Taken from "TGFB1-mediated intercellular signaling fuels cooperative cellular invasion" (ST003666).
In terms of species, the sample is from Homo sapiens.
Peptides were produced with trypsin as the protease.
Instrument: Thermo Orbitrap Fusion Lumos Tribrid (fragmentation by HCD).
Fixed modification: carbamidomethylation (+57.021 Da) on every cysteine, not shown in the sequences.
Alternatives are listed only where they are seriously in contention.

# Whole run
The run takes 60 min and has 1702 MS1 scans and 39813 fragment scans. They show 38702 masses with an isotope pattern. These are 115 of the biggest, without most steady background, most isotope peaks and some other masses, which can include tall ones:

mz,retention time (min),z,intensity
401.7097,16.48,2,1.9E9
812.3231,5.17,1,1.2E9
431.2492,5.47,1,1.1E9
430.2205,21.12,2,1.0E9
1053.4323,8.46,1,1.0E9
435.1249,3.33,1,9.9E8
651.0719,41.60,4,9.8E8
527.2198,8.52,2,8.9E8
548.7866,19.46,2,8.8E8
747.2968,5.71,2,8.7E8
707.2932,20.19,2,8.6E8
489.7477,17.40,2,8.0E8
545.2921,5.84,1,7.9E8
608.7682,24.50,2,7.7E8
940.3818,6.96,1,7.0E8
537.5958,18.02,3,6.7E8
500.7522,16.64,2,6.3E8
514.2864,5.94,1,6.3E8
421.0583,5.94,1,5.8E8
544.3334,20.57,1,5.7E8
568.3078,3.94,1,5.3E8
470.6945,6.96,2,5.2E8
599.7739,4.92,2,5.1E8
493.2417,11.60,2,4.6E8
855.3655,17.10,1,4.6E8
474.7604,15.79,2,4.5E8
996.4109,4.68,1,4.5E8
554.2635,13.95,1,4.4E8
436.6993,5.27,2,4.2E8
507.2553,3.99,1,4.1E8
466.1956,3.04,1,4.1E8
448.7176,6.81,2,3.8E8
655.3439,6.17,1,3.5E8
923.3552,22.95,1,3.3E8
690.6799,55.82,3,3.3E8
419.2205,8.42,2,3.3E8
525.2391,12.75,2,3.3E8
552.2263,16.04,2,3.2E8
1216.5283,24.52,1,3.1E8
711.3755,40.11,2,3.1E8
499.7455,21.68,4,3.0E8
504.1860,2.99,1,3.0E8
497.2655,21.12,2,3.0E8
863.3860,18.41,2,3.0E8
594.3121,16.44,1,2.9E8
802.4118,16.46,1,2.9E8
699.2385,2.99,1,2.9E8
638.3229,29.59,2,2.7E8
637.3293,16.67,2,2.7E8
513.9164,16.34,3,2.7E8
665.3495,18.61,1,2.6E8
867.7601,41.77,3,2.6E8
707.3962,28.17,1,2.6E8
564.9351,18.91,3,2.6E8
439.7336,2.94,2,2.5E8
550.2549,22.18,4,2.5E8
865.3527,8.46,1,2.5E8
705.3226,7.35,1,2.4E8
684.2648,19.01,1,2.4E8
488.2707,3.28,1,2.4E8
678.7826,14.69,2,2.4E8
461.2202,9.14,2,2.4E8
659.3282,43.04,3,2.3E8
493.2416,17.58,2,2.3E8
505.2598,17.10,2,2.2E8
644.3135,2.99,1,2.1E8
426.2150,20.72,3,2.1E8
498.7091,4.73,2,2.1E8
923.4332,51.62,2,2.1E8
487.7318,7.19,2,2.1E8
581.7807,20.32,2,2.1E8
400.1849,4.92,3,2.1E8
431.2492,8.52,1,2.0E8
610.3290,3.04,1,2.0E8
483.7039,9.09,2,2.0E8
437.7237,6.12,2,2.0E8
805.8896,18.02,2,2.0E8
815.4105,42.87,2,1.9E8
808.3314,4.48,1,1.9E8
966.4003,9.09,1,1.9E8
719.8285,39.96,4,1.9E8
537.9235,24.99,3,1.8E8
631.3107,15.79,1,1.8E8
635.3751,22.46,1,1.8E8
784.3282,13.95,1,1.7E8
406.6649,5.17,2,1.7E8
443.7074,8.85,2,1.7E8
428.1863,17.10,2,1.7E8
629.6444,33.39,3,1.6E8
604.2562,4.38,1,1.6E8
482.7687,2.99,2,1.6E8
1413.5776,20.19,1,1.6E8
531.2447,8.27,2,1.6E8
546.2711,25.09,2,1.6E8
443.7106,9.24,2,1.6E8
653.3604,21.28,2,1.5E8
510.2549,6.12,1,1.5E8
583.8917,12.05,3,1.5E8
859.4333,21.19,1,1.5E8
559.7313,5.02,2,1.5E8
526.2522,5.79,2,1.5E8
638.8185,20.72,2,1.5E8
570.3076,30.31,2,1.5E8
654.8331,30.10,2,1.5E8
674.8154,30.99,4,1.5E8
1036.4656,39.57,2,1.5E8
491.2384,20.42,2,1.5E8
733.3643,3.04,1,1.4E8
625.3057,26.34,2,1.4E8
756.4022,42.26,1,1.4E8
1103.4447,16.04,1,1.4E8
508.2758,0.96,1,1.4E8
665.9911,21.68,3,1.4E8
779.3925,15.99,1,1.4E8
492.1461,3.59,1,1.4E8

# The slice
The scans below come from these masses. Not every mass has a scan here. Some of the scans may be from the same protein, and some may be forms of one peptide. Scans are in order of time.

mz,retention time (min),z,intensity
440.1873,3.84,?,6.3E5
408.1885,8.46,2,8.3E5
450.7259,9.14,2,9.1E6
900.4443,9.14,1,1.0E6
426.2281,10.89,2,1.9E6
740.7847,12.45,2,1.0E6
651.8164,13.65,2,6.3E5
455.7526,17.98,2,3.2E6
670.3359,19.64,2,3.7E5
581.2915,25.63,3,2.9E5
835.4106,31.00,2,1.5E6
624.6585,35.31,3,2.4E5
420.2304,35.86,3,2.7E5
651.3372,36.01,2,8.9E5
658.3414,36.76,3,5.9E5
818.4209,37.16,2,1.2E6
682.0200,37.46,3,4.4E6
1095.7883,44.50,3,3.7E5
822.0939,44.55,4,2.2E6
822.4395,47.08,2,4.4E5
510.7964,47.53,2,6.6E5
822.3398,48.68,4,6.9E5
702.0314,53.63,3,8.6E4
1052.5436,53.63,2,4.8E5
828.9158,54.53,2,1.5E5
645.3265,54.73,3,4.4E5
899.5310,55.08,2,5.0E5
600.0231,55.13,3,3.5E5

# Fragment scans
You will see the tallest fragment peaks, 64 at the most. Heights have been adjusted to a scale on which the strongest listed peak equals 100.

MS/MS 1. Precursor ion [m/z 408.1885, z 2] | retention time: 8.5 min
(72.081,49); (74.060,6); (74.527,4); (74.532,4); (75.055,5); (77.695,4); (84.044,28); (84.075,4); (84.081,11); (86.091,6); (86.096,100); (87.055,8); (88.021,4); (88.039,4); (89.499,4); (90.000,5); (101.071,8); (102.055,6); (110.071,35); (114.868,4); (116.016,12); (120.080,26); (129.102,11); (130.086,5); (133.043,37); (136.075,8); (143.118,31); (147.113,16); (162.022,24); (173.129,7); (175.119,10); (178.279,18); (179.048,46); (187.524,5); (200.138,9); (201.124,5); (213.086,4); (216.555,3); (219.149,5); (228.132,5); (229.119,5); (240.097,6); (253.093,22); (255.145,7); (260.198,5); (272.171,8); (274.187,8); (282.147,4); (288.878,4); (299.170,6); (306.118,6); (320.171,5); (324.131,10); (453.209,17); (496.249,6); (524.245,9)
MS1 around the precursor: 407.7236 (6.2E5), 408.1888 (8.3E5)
ID: SLHDALC, probability 35% or SIHDALC, probability 10%
Ions assigned (best match): {"y1": 179.048, "b2": 201.124, "b4": 453.209, "b5": 524.245, "b3-H2O": 320.171, "a2": 173.129, "a5": 496.249, "internal HDA": 324.131, "imm L/I": 86.096, "imm D": 88.039, "imm H": 110.071, "imm C(cam)": 133.043}

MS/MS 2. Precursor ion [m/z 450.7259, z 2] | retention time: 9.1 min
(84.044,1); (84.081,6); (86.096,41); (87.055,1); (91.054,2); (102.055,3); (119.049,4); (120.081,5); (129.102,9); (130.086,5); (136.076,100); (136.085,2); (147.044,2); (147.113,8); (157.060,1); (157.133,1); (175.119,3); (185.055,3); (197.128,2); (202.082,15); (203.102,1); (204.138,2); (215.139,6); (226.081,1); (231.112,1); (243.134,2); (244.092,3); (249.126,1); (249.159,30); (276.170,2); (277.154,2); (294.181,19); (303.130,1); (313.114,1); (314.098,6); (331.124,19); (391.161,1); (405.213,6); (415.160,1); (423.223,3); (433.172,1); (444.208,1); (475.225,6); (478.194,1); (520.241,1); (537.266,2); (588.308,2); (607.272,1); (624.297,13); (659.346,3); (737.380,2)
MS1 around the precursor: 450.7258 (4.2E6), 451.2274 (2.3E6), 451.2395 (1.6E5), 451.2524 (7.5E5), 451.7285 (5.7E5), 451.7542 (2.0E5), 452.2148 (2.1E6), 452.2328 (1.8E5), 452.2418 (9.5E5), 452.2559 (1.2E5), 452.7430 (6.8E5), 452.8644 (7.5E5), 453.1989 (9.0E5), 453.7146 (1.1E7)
ID: YISNEFK, probability 99%
Ions assigned: {"y1": 147.113, "y2": 294.181, "y3": 423.223, "y4": 537.266, "y5": 624.297, "y6": 737.380, "b2": 277.154, "b5": 607.272, "y1-H2O": 129.102, "y1-NH3": 130.086, "y2-H2O": 276.170, "y3-H2O": 405.213, "y4-NH3": 520.241, "a2": 249.159, "internal SN": 202.082, "internal NE-H2O": 226.081, "internal NE": 244.092, "internal SNE-H2O": 313.114, "internal SNE": 331.124, "internal NEF": 391.161, "internal ISNE": 444.208, "internal SNEF": 478.194, "imm E-H2O": 84.044, "imm K-NH3": 84.081, "imm L/I": 86.096, "imm N": 87.055, "imm E": 102.055, "imm F": 120.081, "imm Y": 136.076}

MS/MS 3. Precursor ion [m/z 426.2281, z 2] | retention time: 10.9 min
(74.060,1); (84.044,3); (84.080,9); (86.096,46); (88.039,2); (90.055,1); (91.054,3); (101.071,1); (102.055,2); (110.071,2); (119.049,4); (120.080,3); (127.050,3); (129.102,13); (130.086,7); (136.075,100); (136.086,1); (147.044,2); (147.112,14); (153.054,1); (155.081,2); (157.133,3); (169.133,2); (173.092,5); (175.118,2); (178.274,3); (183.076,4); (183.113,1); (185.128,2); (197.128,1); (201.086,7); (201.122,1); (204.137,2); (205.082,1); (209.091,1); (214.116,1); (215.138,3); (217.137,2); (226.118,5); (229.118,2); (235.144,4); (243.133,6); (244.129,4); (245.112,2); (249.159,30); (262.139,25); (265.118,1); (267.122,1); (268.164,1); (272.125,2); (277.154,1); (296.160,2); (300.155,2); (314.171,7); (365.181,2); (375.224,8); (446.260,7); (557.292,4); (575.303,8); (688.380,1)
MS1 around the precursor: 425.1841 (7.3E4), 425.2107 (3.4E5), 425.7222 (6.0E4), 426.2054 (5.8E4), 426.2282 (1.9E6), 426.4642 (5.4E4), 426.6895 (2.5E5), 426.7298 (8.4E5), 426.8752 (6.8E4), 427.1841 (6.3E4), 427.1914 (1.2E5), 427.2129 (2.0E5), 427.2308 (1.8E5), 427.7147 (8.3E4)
ID: YIEALDK, probability 99%
Ions assigned: {"y1": 147.112, "y2": 262.139, "y3": 375.224, "y4": 446.260, "y5": 575.303, "y6": 688.380, "b2": 277.154, "y1-H2O": 129.102, "y1-NH3": 130.086, "y2-H2O": 244.129, "y2-NH3": 245.112, "y5-H2O": 557.292, "a2": 249.159, "internal AL-CO": 157.133, "internal EA-CO": 173.092, "internal EA-H2O": 183.076, "internal AL": 185.128, "internal EA": 201.086, "internal LD-CO": 201.122, "internal IE-CO": 215.138, "internal LD": 229.118, "internal IE": 243.133, "internal IEA-H2O": 296.160, "internal ALD": 300.155, "internal IEA": 314.171, "imm E-H2O": 84.044, "imm K-NH3": 84.080, "imm L/I": 86.096, "imm D": 88.039, "imm E": 102.055, "imm Y": 136.075}

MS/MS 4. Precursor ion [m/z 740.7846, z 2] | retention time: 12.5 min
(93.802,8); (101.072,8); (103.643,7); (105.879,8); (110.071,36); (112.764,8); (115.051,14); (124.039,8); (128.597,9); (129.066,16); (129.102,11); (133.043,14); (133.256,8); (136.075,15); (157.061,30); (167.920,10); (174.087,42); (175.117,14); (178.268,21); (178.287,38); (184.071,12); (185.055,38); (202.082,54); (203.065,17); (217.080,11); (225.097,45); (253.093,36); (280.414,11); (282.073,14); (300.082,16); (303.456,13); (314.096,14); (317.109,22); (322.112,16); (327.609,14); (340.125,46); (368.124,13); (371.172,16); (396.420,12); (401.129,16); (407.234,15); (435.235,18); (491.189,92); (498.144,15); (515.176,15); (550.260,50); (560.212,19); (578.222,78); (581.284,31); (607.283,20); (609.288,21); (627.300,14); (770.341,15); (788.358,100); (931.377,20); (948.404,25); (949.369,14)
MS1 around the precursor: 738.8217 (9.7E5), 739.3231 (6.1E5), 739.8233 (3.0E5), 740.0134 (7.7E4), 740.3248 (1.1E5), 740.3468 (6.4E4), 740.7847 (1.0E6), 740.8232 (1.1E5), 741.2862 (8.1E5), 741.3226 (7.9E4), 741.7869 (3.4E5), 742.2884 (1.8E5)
ID: NSDSECPLSHDGY, probability 99%
Ions assigned: {"y4": 491.189, "y5": 578.222, "y7": 788.358, "b2": 202.082, "b3": 317.109, "y5-H2O": 560.212, "y7-H2O": 770.341, "b2-H2O": 184.071, "b2-NH3": 185.055, "b3-NH3": 300.082, "b5-H2O": 515.176, "a2": 174.087, "internal SD": 203.065, "internal SH": 225.097, "internal HD": 253.093, "internal SHD-H2O": 322.112, "internal SHD": 340.125, "internal PLSH": 435.235, "internal PLSHD": 550.260, "internal PLSHDG": 607.283, "imm H": 110.071, "imm C(cam)": 133.043, "imm Y": 136.075}

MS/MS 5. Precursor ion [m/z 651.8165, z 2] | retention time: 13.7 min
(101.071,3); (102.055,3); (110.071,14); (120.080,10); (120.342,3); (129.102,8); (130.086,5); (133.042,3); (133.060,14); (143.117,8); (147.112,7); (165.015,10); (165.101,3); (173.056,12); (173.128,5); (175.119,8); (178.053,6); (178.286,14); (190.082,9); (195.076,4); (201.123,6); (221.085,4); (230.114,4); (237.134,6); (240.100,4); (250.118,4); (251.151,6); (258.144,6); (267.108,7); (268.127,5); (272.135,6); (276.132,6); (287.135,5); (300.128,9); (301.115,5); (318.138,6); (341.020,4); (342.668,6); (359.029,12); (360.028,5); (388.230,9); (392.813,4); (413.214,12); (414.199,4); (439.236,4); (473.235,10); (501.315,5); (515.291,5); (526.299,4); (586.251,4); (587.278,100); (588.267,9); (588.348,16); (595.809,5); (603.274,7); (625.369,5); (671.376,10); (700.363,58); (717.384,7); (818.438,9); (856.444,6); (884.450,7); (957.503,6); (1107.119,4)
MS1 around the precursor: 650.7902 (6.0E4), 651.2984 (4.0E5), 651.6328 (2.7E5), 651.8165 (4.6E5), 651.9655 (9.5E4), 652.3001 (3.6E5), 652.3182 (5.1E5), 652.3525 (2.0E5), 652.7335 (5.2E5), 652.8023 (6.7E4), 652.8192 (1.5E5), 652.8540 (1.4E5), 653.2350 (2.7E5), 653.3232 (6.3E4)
ID: SIRDDIPSTQGN, probability 99%
Ions assigned: {"y1": 133.060, "y2": 190.082, "y3": 318.138, "y6": 603.274, "b2": 201.123, "b5": 587.278, "b6": 700.363, "b8": 884.450, "y2-NH3": 173.056, "y3-H2O": 300.128, "y3-NH3": 301.115, "y6-NH3": 586.251, "a2": 173.128, "internal TQ": 230.114, "internal RD": 272.135, "internal TQG": 287.135, "internal PSTQ": 414.199, "imm Q": 101.071}

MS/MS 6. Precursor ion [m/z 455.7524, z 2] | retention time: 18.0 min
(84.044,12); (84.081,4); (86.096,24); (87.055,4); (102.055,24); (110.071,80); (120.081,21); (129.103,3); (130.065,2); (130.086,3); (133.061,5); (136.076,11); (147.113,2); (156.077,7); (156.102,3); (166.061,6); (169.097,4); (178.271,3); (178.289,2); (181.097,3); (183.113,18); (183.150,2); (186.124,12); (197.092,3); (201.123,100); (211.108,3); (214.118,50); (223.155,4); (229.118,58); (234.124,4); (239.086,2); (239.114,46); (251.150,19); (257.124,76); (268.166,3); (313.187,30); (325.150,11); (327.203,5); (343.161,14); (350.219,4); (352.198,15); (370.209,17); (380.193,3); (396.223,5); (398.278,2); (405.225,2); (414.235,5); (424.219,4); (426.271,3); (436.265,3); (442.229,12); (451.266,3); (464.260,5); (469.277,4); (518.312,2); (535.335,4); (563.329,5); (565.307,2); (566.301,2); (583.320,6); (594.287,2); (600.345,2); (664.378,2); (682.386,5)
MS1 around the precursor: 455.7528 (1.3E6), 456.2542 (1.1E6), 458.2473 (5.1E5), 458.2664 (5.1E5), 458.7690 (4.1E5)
ID: VEVNVIHT, probability 99%
Ions assigned: {"y2": 257.124, "y3": 370.209, "y4": 469.277, "y5": 583.320, "y6": 682.386, "b2": 229.118, "b4": 442.229, "b7^2": 396.223, "y1-H2O": 102.055, "y2-H2O": 239.114, "y3-H2O": 352.198, "y4-H2O": 451.266, "y5-H2O": 565.307, "y6-H2O": 664.378, "b2-H2O": 211.108, "b4-H2O": 424.219, "a2": 201.123, "a4": 414.235, "internal VN-CO": 186.124, "internal VN": 214.118, "internal IH-CO": 223.155, "internal IH": 251.150, "internal VNV": 313.187, "internal EVN-H2O": 325.150, "internal NVI": 327.203, "internal EVN": 343.161, "internal VIH": 350.219, "internal VNVI": 426.271, "internal NVIH": 464.260, "imm E-H2O": 84.044, "imm L/I": 86.096, "imm N": 87.055, "imm H": 110.071}

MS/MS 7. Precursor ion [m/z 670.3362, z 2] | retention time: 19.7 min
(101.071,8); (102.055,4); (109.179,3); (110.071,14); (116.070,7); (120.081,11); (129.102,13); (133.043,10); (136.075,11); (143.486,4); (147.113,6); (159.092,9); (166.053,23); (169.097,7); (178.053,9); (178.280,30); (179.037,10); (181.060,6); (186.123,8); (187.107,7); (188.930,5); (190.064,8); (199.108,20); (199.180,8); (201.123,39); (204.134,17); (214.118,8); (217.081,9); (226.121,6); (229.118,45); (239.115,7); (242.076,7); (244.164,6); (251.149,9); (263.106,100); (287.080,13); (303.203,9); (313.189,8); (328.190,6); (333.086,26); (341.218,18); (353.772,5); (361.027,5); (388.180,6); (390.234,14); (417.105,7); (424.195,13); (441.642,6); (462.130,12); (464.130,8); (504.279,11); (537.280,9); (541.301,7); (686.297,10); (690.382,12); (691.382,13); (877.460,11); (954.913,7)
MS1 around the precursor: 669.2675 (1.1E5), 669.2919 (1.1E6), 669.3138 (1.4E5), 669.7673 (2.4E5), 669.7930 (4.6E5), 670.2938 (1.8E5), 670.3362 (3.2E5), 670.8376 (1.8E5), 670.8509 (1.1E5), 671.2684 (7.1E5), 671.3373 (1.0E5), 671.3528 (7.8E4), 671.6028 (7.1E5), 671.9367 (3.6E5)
ID: VEVNVIHTANPM[+15.9949], probability 98%
Ions assigned: {"y1": 166.053, "y2": 263.106, "y6": 686.297, "b2": 229.118, "b3": 328.190, "b5": 541.301, "y2-CH4SO": 199.108, "a2": 201.123, "internal VNV": 313.189, "internal HTAN": 424.195, "imm E": 102.055, "imm H": 110.071}

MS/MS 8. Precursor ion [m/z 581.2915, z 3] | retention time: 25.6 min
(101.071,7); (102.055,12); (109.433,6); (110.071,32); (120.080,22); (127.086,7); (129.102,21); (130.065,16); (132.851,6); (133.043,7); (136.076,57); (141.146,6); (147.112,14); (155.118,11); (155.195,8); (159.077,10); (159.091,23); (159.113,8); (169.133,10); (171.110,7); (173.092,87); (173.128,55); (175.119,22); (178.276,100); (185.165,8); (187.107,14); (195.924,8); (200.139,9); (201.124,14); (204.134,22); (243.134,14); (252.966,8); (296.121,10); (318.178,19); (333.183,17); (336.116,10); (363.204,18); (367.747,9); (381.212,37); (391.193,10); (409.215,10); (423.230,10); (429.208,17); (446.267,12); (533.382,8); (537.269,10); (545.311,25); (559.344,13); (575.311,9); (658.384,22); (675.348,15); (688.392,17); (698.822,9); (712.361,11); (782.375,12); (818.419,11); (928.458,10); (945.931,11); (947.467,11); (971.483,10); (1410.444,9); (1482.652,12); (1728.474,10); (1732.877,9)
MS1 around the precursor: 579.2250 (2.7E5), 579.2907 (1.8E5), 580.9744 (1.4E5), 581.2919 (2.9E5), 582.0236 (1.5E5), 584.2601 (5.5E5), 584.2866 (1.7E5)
ID: unassigned

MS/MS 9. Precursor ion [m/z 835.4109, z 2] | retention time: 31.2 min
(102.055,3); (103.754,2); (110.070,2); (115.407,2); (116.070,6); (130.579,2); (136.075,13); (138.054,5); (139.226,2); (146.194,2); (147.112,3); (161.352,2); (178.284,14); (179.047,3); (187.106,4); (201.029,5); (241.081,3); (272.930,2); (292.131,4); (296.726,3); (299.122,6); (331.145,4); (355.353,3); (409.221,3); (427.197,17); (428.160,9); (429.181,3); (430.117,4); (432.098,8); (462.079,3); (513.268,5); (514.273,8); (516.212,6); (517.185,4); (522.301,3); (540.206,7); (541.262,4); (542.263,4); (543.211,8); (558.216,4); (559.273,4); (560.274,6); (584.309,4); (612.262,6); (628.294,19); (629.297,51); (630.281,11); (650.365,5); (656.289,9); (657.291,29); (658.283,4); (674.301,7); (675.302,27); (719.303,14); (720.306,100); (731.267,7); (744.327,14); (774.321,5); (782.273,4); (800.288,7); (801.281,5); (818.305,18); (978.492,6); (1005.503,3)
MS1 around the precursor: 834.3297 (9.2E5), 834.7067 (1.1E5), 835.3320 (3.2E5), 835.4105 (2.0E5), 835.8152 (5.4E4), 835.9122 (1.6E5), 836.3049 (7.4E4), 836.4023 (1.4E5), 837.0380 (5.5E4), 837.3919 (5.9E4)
ID: ATVHIQVNDVNEYAP, probability 80%
Ions assigned: {"y1": 116.070, "y2": 187.106, "b4": 409.221, "b5": 522.301, "b6": 650.365, "b9": 978.492, "y6-H2O": 674.301, "y6-NH3": 675.302, "imm E": 102.055, "imm H": 110.070, "imm Y": 136.075}

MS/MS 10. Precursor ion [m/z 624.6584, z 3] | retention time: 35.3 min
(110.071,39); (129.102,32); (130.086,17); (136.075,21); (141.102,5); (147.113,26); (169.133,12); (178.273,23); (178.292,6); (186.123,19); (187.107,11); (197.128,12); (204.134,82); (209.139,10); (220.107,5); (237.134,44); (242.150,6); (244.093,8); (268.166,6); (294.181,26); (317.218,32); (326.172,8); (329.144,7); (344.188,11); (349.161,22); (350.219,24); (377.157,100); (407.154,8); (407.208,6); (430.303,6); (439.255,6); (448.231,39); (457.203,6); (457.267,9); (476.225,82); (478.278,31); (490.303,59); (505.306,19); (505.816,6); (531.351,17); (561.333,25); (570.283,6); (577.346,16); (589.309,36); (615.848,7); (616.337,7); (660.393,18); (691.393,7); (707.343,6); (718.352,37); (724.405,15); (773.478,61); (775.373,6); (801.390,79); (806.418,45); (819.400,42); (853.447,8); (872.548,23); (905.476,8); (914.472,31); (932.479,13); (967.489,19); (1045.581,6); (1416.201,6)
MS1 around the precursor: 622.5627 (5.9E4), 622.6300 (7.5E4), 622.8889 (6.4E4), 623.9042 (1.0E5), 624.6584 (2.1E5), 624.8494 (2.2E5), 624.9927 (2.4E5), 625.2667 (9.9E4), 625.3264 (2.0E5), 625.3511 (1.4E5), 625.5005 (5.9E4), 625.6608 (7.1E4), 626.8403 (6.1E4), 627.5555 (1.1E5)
ID: VHIQVNDVNEYAPVFK, probability 99%
Ions assigned: {"y1": 147.113, "y2": 294.181, "y3^2": 197.128, "y4": 490.303, "y5": 561.333, "y6": 724.405, "y7": 853.447, "y8": 967.489, "b2": 237.134, "b3": 350.219, "b4": 478.278, "b5": 577.346, "b6": 691.393, "b7": 806.418, "b8": 905.476, "y1-H2O": 129.102, "y1-NH3": 130.086, "a2": 209.139, "internal APV": 268.166, "internal VND": 329.144, "internal NEY": 407.154, "internal QVND": 457.203, "imm H": 110.071, "imm Y": 136.075}

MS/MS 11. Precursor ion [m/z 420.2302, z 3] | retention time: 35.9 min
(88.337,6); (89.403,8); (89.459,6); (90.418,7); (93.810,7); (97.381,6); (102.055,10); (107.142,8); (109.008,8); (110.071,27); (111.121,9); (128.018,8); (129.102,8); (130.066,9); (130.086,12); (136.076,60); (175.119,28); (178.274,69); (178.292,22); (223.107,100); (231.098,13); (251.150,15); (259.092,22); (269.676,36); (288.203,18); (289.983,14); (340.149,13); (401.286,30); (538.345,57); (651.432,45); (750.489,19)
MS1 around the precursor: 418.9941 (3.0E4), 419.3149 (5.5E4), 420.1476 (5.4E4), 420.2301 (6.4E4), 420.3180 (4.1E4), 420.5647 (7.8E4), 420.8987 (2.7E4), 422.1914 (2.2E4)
ID: SYEEVLHLLR, probability 99%
Ions assigned: {"y1": 175.119, "y2": 288.203, "y3": 401.286, "y4": 538.345, "y4^2": 269.676, "y5": 651.432, "a2": 223.107, "internal EE-CO": 231.098, "internal LH": 251.150, "internal EE": 259.092, "imm E": 102.055, "imm H": 110.071, "imm Y": 136.076}

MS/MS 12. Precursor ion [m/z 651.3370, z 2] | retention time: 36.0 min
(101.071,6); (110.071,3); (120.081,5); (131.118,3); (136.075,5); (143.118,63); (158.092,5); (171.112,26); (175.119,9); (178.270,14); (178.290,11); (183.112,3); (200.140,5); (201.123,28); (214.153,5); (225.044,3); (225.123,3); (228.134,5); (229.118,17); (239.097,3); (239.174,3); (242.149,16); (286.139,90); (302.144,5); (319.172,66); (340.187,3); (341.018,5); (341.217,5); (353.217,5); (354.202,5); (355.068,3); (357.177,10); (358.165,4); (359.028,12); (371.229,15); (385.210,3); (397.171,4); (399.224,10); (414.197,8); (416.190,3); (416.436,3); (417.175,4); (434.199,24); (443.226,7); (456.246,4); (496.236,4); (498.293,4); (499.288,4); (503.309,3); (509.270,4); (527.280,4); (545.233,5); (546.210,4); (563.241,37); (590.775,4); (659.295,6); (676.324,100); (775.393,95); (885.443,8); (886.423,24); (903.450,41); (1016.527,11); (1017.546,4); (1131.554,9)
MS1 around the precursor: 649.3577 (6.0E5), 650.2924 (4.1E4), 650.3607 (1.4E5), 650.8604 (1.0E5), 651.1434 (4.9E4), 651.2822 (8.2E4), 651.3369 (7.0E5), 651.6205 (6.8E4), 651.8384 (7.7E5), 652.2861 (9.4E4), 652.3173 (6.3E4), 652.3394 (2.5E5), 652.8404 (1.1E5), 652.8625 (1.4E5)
ID: GLDLQVLEDSGR, probability 99%
Ions assigned: {"y1": 175.119, "y3": 319.172, "y4": 434.199, "y5": 563.241, "y6": 676.324, "y7": 775.393, "y8": 903.450, "y9": 1016.527, "y10": 1131.554, "b2": 171.112, "b3": 286.139, "b4": 399.224, "b5": 527.280, "y1-NH3": 158.092, "y3-NH3": 302.144, "y4-H2O": 416.190, "y4-NH3": 417.175, "y5-H2O": 545.233, "y5-NH3": 546.210, "y6-NH3": 659.295, "y8-H2O": 885.443, "y8-NH3": 886.423, "y8-H2O^2": 443.226, "b5-H2O": 509.270, "a2": 143.118, "a4": 371.229, "a5": 499.288, "internal QV-CO": 200.140, "internal LD-CO": 201.123, "internal LQ-CO": 214.153, "internal QV": 228.134, "internal LD": 229.118, "internal LQ": 242.149, "internal LQV": 341.217, "internal DLQ": 357.177, "internal DLQV": 456.246, "imm Q": 101.071}

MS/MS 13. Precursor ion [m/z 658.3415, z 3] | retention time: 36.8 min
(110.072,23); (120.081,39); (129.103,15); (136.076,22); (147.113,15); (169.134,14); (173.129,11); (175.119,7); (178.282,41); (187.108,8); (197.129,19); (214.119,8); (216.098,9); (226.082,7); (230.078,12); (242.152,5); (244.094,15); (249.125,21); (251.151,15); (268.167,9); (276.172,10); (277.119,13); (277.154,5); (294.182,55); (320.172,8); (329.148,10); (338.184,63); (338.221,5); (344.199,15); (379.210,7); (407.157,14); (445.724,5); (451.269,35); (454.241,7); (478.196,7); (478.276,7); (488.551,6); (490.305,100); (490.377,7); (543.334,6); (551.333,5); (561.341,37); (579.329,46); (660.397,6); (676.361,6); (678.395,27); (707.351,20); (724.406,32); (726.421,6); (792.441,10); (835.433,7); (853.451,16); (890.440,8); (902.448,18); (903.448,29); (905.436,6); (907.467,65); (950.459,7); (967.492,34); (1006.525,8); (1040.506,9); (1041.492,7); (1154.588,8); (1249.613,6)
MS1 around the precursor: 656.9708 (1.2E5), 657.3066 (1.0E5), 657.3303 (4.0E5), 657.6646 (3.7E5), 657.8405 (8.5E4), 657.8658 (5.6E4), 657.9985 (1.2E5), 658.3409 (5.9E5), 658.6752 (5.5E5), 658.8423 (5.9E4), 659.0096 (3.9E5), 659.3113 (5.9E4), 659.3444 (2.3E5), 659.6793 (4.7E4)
Compared with scan 10, this peptide measures about 101.05 Da heavier. Shared peaks include scan 10's y1, y2, y3^2, y4, y5, y6, y7 and y8. Shifted by that mass: scan 10's b2 to 338.184 (b3 here), b3 to 451.269 (b4 here), b4 to 579.329 (b5 here), b5 to 678.395 (b6 here), b6 to 792.441 (b7 here).
ID: TVHIQVNDVNEYAPVFK, probability 99%
Ions assigned: {"y1": 147.113, "y2": 294.182, "y3^2": 197.129, "y4": 490.305, "y5": 561.341, "y6": 724.406, "y7": 853.451, "y8": 967.492, "b3": 338.184, "b4": 451.269, "b5": 579.329, "b6": 678.395, "b7": 792.441, "b8": 907.467, "b8^2": 454.241, "b9": 1006.525, "b11": 1249.613, "y1-H2O": 129.103, "y2-H2O": 276.172, "y2-NH3": 277.154, "y7-H2O": 835.433, "y8-NH3": 950.459, "b3-H2O": 320.172, "b8-NH3": 890.440, "b8-NH3^2": 445.724, "a2": 173.129, "a5": 551.333, "internal VN": 214.119, "internal NE-CO": 216.098, "internal NE-H2O": 226.082, "internal ND": 230.078, "internal IQ": 242.152, "internal NE": 244.094, "internal HI": 251.151, "internal APV": 268.167, "internal VND": 329.148, "internal PVF": 344.199, "internal HIQ": 379.210, "internal NEY": 407.157, "internal NEYA": 478.196, "internal VHIQ": 478.276, "imm H": 110.072, "imm F": 120.081, "imm Y": 136.076}

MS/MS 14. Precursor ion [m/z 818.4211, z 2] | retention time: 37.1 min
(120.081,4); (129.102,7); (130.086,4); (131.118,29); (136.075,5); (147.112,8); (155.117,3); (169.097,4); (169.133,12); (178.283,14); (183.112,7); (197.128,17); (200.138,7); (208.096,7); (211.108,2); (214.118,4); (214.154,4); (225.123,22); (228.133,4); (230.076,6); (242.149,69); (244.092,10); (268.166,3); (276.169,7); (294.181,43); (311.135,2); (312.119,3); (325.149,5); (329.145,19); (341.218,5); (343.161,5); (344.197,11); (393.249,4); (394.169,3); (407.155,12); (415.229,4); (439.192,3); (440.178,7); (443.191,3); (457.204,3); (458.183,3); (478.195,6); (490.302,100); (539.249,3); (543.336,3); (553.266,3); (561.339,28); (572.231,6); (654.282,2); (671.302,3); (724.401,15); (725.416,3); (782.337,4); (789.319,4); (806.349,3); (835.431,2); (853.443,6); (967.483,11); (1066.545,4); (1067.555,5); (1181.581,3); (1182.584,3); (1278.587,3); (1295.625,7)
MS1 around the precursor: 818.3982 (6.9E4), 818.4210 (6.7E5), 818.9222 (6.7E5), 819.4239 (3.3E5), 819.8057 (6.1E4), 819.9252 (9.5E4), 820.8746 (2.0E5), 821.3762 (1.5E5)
Compared with scan 10, the neutral mass is about 236.13 Da lighter. The peaks in common include scan 10's y1, y2, y4, y5, y6, y7 and y8. Shifted by that mass: scan 10's b4 to 242.149 (b2 here), b5 to 341.218 (b3 here).
ID: IQVNDVNEYAPVFK, probability 99%
Ions assigned: {"y1": 147.112, "y2": 294.181, "y3": 393.249, "y4": 490.302, "y5": 561.339, "y6": 724.401, "y7": 853.443, "y8": 967.483, "y10": 1181.581, "y11": 1295.625, "b2": 242.149, "b3": 341.218, "y1-H2O": 129.102, "y1-NH3": 130.086, "y2-H2O": 276.169, "y7-H2O": 835.431, "y11-NH3": 1278.587, "b2-NH3": 225.123, "b5-NH3": 553.266, "a2": 214.154, "internal AP": 169.097, "internal PV-CO": 169.133, "internal PV": 197.128, "internal QV-CO": 200.138, "internal VN": 214.118, "internal QV": 228.133, "internal ND": 230.076, "internal NE": 244.092, "internal APV": 268.166, "internal VNE-H2O": 325.149, "internal VND": 329.145, "internal VNE": 343.161, "internal PVF": 344.197, "internal NEY": 407.155, "internal NDVN": 443.191, "internal QVND": 457.204, "internal NEYA": 478.195, "imm F": 120.081, "imm Y": 136.075, "y10+i": 1182.584}

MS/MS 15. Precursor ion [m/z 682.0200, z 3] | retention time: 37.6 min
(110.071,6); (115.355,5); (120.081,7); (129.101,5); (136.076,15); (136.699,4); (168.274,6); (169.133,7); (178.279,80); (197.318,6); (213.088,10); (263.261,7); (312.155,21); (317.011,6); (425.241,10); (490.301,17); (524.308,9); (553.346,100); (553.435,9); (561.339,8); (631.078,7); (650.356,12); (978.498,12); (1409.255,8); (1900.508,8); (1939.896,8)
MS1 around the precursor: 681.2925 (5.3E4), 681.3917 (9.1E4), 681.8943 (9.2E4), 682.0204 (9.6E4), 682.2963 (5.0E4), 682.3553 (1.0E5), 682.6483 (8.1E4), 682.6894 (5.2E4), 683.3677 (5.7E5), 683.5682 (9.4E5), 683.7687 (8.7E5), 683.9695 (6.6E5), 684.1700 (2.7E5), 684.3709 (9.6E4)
Relative to scan 13, this peptide measures about 71.04 Da heavier. The peaks in common include scan 13's y4 and y5. Moved by the same mass: scan 13's b5 to 650.356 (b6 here), b8 to 978.498 (b9 here).
ID: ATVHIQVNDVNEYAPVFK, probability 60%
Ions assigned: {"y4": 490.301, "y5": 561.339, "b6": 650.356, "b9": 978.498, "y1-H2O": 129.101, "imm H": 110.071, "imm F": 120.081, "imm Y": 136.076}

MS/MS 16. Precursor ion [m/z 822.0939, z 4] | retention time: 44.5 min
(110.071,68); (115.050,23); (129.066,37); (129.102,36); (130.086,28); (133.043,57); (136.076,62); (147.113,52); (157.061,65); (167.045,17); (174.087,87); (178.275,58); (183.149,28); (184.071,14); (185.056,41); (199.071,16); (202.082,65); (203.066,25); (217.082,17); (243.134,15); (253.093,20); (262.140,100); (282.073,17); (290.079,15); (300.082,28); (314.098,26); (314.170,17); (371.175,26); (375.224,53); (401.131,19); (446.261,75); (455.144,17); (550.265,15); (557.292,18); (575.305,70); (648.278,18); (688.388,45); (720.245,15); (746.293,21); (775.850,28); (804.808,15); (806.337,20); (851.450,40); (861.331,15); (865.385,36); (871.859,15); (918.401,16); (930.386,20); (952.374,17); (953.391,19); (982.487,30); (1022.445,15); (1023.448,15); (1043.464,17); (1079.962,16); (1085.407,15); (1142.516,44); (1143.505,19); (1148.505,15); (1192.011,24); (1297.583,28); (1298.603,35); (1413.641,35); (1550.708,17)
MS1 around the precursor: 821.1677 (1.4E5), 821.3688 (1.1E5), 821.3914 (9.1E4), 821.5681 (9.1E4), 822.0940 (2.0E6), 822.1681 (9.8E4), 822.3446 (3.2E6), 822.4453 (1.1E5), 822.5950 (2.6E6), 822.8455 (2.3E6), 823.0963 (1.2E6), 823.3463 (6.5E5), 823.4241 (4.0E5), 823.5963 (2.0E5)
Against scan 3, the neutral mass is about 2433.90 Da heavier. The peaks in common include that scan's y1, y2, y3, y4, y5 and y6.
ID: NSDSECPLSHDGYCLHDGVCMYIEALDK, probability 99%
Ions assigned: {"y1": 147.113, "y2": 262.140, "y3": 375.224, "y4": 446.261, "y5": 575.305, "y6": 688.388, "y7": 851.450, "y8": 982.487, "y9": 1142.516, "y11": 1298.603, "y12": 1413.641, "y13": 1550.708, "y13^2": 775.850, "y17^2": 1022.445, "y18^2": 1079.962, "y19^2": 1148.505, "y20^2": 1192.011, "y23^3": 918.401, "b2": 202.082, "y1-H2O": 129.102, "y1-NH3": 130.086, "y5-H2O": 557.292, "b2-H2O": 184.071, "b2-NH3": 185.056, "b3-NH3": 300.082, "a2": 174.087, "internal SE-H2O": 199.071, "internal SD": 203.066, "internal SE": 217.082, "internal IE": 243.134, "internal HD": 253.093, "internal EC": 290.079, "internal IEA": 314.170, "internal CPL": 371.175, "internal CMY": 455.144, "internal PLSHD": 550.265, "imm H": 110.071, "imm C(cam)": 133.043, "imm Y": 136.076}

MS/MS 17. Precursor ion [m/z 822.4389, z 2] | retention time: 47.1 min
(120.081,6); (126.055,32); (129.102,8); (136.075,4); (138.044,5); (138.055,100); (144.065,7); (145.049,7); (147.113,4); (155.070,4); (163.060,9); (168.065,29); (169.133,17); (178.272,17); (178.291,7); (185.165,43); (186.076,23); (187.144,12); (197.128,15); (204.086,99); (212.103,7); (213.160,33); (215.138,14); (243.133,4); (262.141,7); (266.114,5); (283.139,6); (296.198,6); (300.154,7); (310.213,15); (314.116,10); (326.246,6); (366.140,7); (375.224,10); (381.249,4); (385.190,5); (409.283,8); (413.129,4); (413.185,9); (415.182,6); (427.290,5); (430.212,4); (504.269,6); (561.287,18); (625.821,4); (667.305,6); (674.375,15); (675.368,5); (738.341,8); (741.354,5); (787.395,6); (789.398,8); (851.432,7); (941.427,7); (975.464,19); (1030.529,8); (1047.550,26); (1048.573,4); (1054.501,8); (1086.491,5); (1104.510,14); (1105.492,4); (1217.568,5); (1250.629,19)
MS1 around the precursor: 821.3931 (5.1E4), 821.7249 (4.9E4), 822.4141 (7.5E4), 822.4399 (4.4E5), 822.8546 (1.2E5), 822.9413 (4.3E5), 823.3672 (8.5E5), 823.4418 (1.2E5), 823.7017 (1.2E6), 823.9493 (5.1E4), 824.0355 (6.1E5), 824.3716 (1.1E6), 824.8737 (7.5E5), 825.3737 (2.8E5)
ID: LVLTLEGEDLGELDK, probability 99%
Ions assigned: {"y1": 147.113, "y2": 262.141, "y3": 375.224, "y4": 504.269, "y5": 561.287, "y6": 674.375, "y7": 789.398, "y9": 975.464, "y10": 1104.510, "y11": 1217.568, "b2": 213.160, "b3": 326.246, "b4": 427.290, "y1-H2O": 129.102, "y10-H2O": 1086.491, "b4-H2O": 409.283, "a2": 185.165, "internal LEG": 300.154, "internal GEDL": 415.182}

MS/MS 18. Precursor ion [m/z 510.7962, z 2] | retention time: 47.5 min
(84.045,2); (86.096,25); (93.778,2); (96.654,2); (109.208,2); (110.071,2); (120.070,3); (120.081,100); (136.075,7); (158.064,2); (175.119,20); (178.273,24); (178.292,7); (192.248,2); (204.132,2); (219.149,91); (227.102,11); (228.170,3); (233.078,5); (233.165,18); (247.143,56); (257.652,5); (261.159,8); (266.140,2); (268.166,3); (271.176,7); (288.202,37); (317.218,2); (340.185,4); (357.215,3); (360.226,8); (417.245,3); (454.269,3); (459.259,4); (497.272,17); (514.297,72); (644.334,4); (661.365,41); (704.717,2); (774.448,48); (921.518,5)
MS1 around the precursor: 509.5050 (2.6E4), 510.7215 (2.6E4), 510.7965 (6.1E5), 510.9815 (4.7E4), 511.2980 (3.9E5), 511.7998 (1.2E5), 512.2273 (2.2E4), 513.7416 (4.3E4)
ID: VFLFPELR, probability 99%
Ions assigned: {"y1": 175.119, "y2": 288.202, "y3": 417.245, "y4": 514.297, "y4^2": 257.652, "y5": 661.365, "y6": 774.448, "y7": 921.518, "b2": 247.143, "b3": 360.226, "y2-NH3": 271.176, "y4-NH3": 497.272, "y5-NH3": 644.334, "a2": 219.149, "internal PE": 227.102, "internal FL-CO": 233.165, "internal FL": 261.159, "internal PEL": 340.185, "imm E-H2O": 84.045, "imm L/I": 86.096, "imm F": 120.081}

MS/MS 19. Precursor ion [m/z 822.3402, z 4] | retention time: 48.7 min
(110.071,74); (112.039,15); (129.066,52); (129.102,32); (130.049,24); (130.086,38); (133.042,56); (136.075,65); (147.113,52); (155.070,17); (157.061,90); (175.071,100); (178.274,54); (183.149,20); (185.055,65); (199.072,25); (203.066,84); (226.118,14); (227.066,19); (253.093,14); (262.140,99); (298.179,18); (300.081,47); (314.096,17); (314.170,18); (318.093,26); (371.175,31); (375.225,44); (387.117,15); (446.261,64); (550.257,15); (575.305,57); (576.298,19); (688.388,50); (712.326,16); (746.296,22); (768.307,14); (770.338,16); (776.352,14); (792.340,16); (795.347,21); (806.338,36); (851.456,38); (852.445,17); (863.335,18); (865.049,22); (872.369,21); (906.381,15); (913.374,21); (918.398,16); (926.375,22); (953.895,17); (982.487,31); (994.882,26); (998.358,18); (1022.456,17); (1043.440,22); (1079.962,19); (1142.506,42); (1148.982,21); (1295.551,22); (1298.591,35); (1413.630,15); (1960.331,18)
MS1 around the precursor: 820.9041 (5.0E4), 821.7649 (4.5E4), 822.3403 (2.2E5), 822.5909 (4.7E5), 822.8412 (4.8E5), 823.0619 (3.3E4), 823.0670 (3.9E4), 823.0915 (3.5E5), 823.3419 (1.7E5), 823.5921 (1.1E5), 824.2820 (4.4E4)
Compared with scan 16, the neutral mass is about 0.99 Da heavier. Recurring here: that scan's y7, y8, y9, y11, y12, y17^2, y18^2 and y23^3. Shifted by that mass: that scan's b2 to 203.066.
ID: N[+0.9840]SDSECPLSHDGYCLHDGVCMYIEALDK, probability 98%
Ions assigned: {"y1": 147.113, "y2": 262.140, "y3": 375.225, "y4": 446.261, "y5": 575.305, "y6": 688.388, "y7": 851.456, "y8": 982.487, "y9": 1142.506, "y11": 1298.591, "y12": 1413.630, "y17^2": 1022.456, "y18^2": 1079.962, "y22^3": 865.049, "y23^3": 918.398, "b2": 203.066, "b3": 318.093, "b17^2": 994.882, "y1-H2O": 129.102, "y1-NH3": 130.086, "b2-H2O": 185.055, "b3-H2O": 300.081, "b4-H2O": 387.117, "a2": 175.071, "internal HD": 253.093, "internal IEA": 314.170, "internal CPL": 371.175, "imm H": 110.071, "imm C(cam)": 133.042, "imm Y": 136.075}

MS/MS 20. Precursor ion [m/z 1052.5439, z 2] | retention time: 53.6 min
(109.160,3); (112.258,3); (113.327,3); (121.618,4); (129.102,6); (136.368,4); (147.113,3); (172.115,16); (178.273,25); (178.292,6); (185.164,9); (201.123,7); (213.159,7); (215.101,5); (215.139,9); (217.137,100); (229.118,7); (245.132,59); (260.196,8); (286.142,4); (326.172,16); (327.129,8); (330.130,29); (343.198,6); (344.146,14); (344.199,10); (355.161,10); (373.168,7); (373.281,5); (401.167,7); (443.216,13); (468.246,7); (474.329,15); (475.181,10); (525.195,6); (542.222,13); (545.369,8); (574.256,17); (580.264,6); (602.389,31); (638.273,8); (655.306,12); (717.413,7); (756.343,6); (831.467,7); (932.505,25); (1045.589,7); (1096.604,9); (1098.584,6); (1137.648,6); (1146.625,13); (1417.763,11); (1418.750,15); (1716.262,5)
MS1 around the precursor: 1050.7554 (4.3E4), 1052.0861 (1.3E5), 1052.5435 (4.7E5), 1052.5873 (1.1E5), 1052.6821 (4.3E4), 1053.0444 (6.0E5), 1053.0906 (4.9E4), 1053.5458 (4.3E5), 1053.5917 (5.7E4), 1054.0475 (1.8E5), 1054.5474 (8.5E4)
ID: MLVDDIGDVTITNDGATILK, probability 99%
Ions assigned: {"y1": 147.113, "y2": 260.196, "y3": 373.281, "y4": 474.329, "y5": 545.369, "y6": 602.389, "y7": 717.413, "y8": 831.467, "y9": 932.505, "y10": 1045.589, "y11": 1146.625, "y14": 1417.763, "b2": 245.132, "b3": 344.199, "b5": 574.256, "y1-H2O": 129.102, "a2": 217.137, "internal LV-CO": 185.164, "internal VT": 201.123, "internal LV": 213.159, "internal VD": 215.101, "internal TI": 215.139, "internal DI": 229.118, "internal DIG": 286.142, "internal VDD": 330.130, "internal GATI": 343.198, "internal DDI": 344.146, "internal DDIG": 401.167, "internal LVDD": 443.216}

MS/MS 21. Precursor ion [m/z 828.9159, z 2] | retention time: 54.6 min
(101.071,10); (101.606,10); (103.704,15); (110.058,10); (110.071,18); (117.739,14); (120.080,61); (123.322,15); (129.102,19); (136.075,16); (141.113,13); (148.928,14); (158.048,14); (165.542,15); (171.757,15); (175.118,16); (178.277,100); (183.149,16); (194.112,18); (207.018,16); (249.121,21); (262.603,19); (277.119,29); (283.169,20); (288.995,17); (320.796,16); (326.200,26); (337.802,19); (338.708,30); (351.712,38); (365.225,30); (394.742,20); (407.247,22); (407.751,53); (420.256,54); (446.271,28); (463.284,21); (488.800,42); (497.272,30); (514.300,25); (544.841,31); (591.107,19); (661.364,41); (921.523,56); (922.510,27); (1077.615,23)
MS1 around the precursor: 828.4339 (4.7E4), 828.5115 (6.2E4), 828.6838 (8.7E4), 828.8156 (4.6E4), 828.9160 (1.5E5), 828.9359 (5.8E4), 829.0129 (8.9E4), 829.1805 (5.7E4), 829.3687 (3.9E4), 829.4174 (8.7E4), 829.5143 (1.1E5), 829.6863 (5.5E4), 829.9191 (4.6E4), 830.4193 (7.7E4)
Compared with scan 18, the neutral mass is about 636.24 Da heavier. Shared peaks include that scan's y1, y4, y5 and y7.
ID: FESSEGVFLFPELR, probability 90%
Ions assigned: {"y1": 175.118, "y4": 514.300, "y5": 661.364, "y7": 921.523, "y9": 1077.615, "b2": 277.119, "y4-NH3": 497.272, "a2": 249.121, "imm F": 120.080}

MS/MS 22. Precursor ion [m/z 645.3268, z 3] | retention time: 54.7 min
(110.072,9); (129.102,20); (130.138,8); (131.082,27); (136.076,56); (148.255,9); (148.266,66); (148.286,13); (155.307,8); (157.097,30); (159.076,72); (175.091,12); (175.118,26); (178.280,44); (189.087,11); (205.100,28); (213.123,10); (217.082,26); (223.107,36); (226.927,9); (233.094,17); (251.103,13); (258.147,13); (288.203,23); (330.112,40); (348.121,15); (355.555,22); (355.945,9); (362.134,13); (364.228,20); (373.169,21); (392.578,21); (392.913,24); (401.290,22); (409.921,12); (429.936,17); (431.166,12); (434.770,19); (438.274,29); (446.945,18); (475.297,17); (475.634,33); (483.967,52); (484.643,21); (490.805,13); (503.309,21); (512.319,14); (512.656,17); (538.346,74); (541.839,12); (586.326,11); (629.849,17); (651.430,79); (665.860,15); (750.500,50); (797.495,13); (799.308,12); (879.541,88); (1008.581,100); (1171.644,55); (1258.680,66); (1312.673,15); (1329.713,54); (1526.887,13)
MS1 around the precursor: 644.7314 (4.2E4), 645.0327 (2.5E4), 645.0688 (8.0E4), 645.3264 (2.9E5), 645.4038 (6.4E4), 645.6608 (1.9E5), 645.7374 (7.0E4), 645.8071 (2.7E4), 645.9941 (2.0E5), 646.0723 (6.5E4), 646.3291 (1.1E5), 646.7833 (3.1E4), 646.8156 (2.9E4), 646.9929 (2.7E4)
Against scan 11, the neutral mass is about 675.29 Da heavier. Recurring here: scan 11's y1, y2, y3, y4 and y5.
ID: TGVDTMASYEEVLHLLR, probability 99%
Ions assigned: {"y1": 175.118, "y2": 288.203, "y3": 401.290, "y4": 538.346, "y5": 651.430, "y6": 750.500, "y7": 879.541, "y8": 1008.581, "y9": 1171.644, "y9^2": 586.326, "y10": 1258.680, "y10^2": 629.849, "y11": 1329.713, "b2": 159.076, "b3": 258.147, "b4": 373.169, "y11-NH3": 1312.673, "a2": 131.082, "internal GV-CO": 129.102, "internal GV": 157.097, "internal DT-CO": 189.087, "internal TM-CO": 205.100, "internal DT": 217.082, "internal SY-CO": 223.107, "internal TM": 233.094, "internal SY": 251.103, "internal DTM-H2O": 330.112, "internal DTM": 348.121, "imm H": 110.072, "imm Y": 136.076}

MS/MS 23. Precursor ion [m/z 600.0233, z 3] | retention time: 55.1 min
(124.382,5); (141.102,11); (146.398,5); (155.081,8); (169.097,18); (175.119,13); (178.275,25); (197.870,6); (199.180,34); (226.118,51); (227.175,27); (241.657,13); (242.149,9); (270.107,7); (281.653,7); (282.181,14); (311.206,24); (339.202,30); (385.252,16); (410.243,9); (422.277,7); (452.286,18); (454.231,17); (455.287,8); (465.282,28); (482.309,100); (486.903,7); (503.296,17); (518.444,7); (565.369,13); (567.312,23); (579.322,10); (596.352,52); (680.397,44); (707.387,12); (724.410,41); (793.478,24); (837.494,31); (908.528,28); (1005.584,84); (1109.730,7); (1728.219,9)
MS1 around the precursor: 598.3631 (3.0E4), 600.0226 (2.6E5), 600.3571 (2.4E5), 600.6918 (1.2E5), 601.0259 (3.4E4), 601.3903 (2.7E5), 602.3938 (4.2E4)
ID: ILLDPGALPALQNPPIR, probability 99%
Ions assigned: {"y1": 175.119, "y3": 385.252, "y4": 482.309, "y4^2": 241.657, "y5": 596.352, "y6": 724.410, "y7": 837.494, "y8": 908.528, "y9": 1005.584, "y9^2": 503.296, "b2": 227.175, "b4": 455.287, "b7": 680.397, "b8": 793.478, "y4-NH3": 465.282, "y5-NH3": 579.322, "y6-NH3": 707.387, "a2": 199.180, "internal PA-CO": 141.102, "internal PG": 155.081, "internal PA": 169.097, "internal PGA": 226.118, "internal LQ": 242.149, "internal DPG": 270.107, "internal ALP": 282.181, "internal PGAL": 339.202, "internal PALQ": 410.243}

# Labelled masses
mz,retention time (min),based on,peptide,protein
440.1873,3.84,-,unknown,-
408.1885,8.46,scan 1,SLHDALC (only a guess),"TCP1 (or a close relative), if the peptide is right"
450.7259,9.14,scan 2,YISNEFK,CLSTN1
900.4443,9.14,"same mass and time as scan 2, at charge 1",YISNEFK,CLSTN1
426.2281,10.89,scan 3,YIEALDK,EGF
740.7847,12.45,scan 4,NSDSECPLSHDGY,EGF
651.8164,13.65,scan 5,SIRDDIPSTQGN,TGFBR3
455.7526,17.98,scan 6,VEVNVIHT,CLSTN1
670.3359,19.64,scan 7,VEVNVIHTANPM[+15.9949],CLSTN1
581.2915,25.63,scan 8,unknown,-
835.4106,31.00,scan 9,ATVHIQVNDVNEYAP (uncertain),"CLSTN1, if the peptide is right"
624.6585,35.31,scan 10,VHIQVNDVNEYAPVFK,CLSTN1
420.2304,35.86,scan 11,SYEEVLHLLR,CLSTN1
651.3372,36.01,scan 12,GLDLQVLEDSGR,CLSTN1
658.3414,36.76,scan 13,TVHIQVNDVNEYAPVFK,CLSTN1
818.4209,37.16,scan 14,IQVNDVNEYAPVFK,CLSTN1
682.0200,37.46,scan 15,ATVHIQVNDVNEYAPVFK (uncertain),"CLSTN1, if the peptide is right"
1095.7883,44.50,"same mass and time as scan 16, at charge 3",NSDSECPLSHDGYCLHDGVCMYIEALDK,EGF
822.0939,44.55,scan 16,NSDSECPLSHDGYCLHDGVCMYIEALDK,EGF
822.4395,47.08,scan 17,LVLTLEGEDLGELDK,CLSTN1
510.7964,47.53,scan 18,VFLFPELR,CLSTN1
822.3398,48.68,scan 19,N[+0.9840]SDSECPLSHDGYCLHDGVCMYIEALDK,EGF
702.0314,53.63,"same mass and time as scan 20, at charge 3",MLVDDIGDVTITNDGATILK,TCP1
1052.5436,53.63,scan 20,MLVDDIGDVTITNDGATILK,TCP1
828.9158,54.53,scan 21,FESSEGVFLFPELR,CLSTN1
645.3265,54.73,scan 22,TGVDTMASYEEVLHLLR,CLSTN1
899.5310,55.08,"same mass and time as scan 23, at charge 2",ILLDPGALPALQNPPIR,TGFBR3
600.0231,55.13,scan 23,ILLDPGALPALQNPPIR,TGFBR3

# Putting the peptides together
- Scans 2, 6, 7, 10, 11, 12, 13, 14, 17, 18, 21 and 22: 12 peptides of Calsyntenin-1 (CLSTN1, O94985). These scans cover residues 149-165, 564-575, 586-600, 670-683, 760-776 and 801-819 of its 981 residues. Scans 9 and 15 may belong here too.
- Scans 3, 4, 16 and 19: 3 peptides of Pro-epidermal growth factor (EGF, P01133). These scans cover residues 971-998 of its 1207 residues.
- Scans 5 and 23: 2 peptides of Transforming growth factor beta receptor type 3 (TGFBR3, Q03167). These scans cover residues 315-326 and 376-392 of its 851 residues.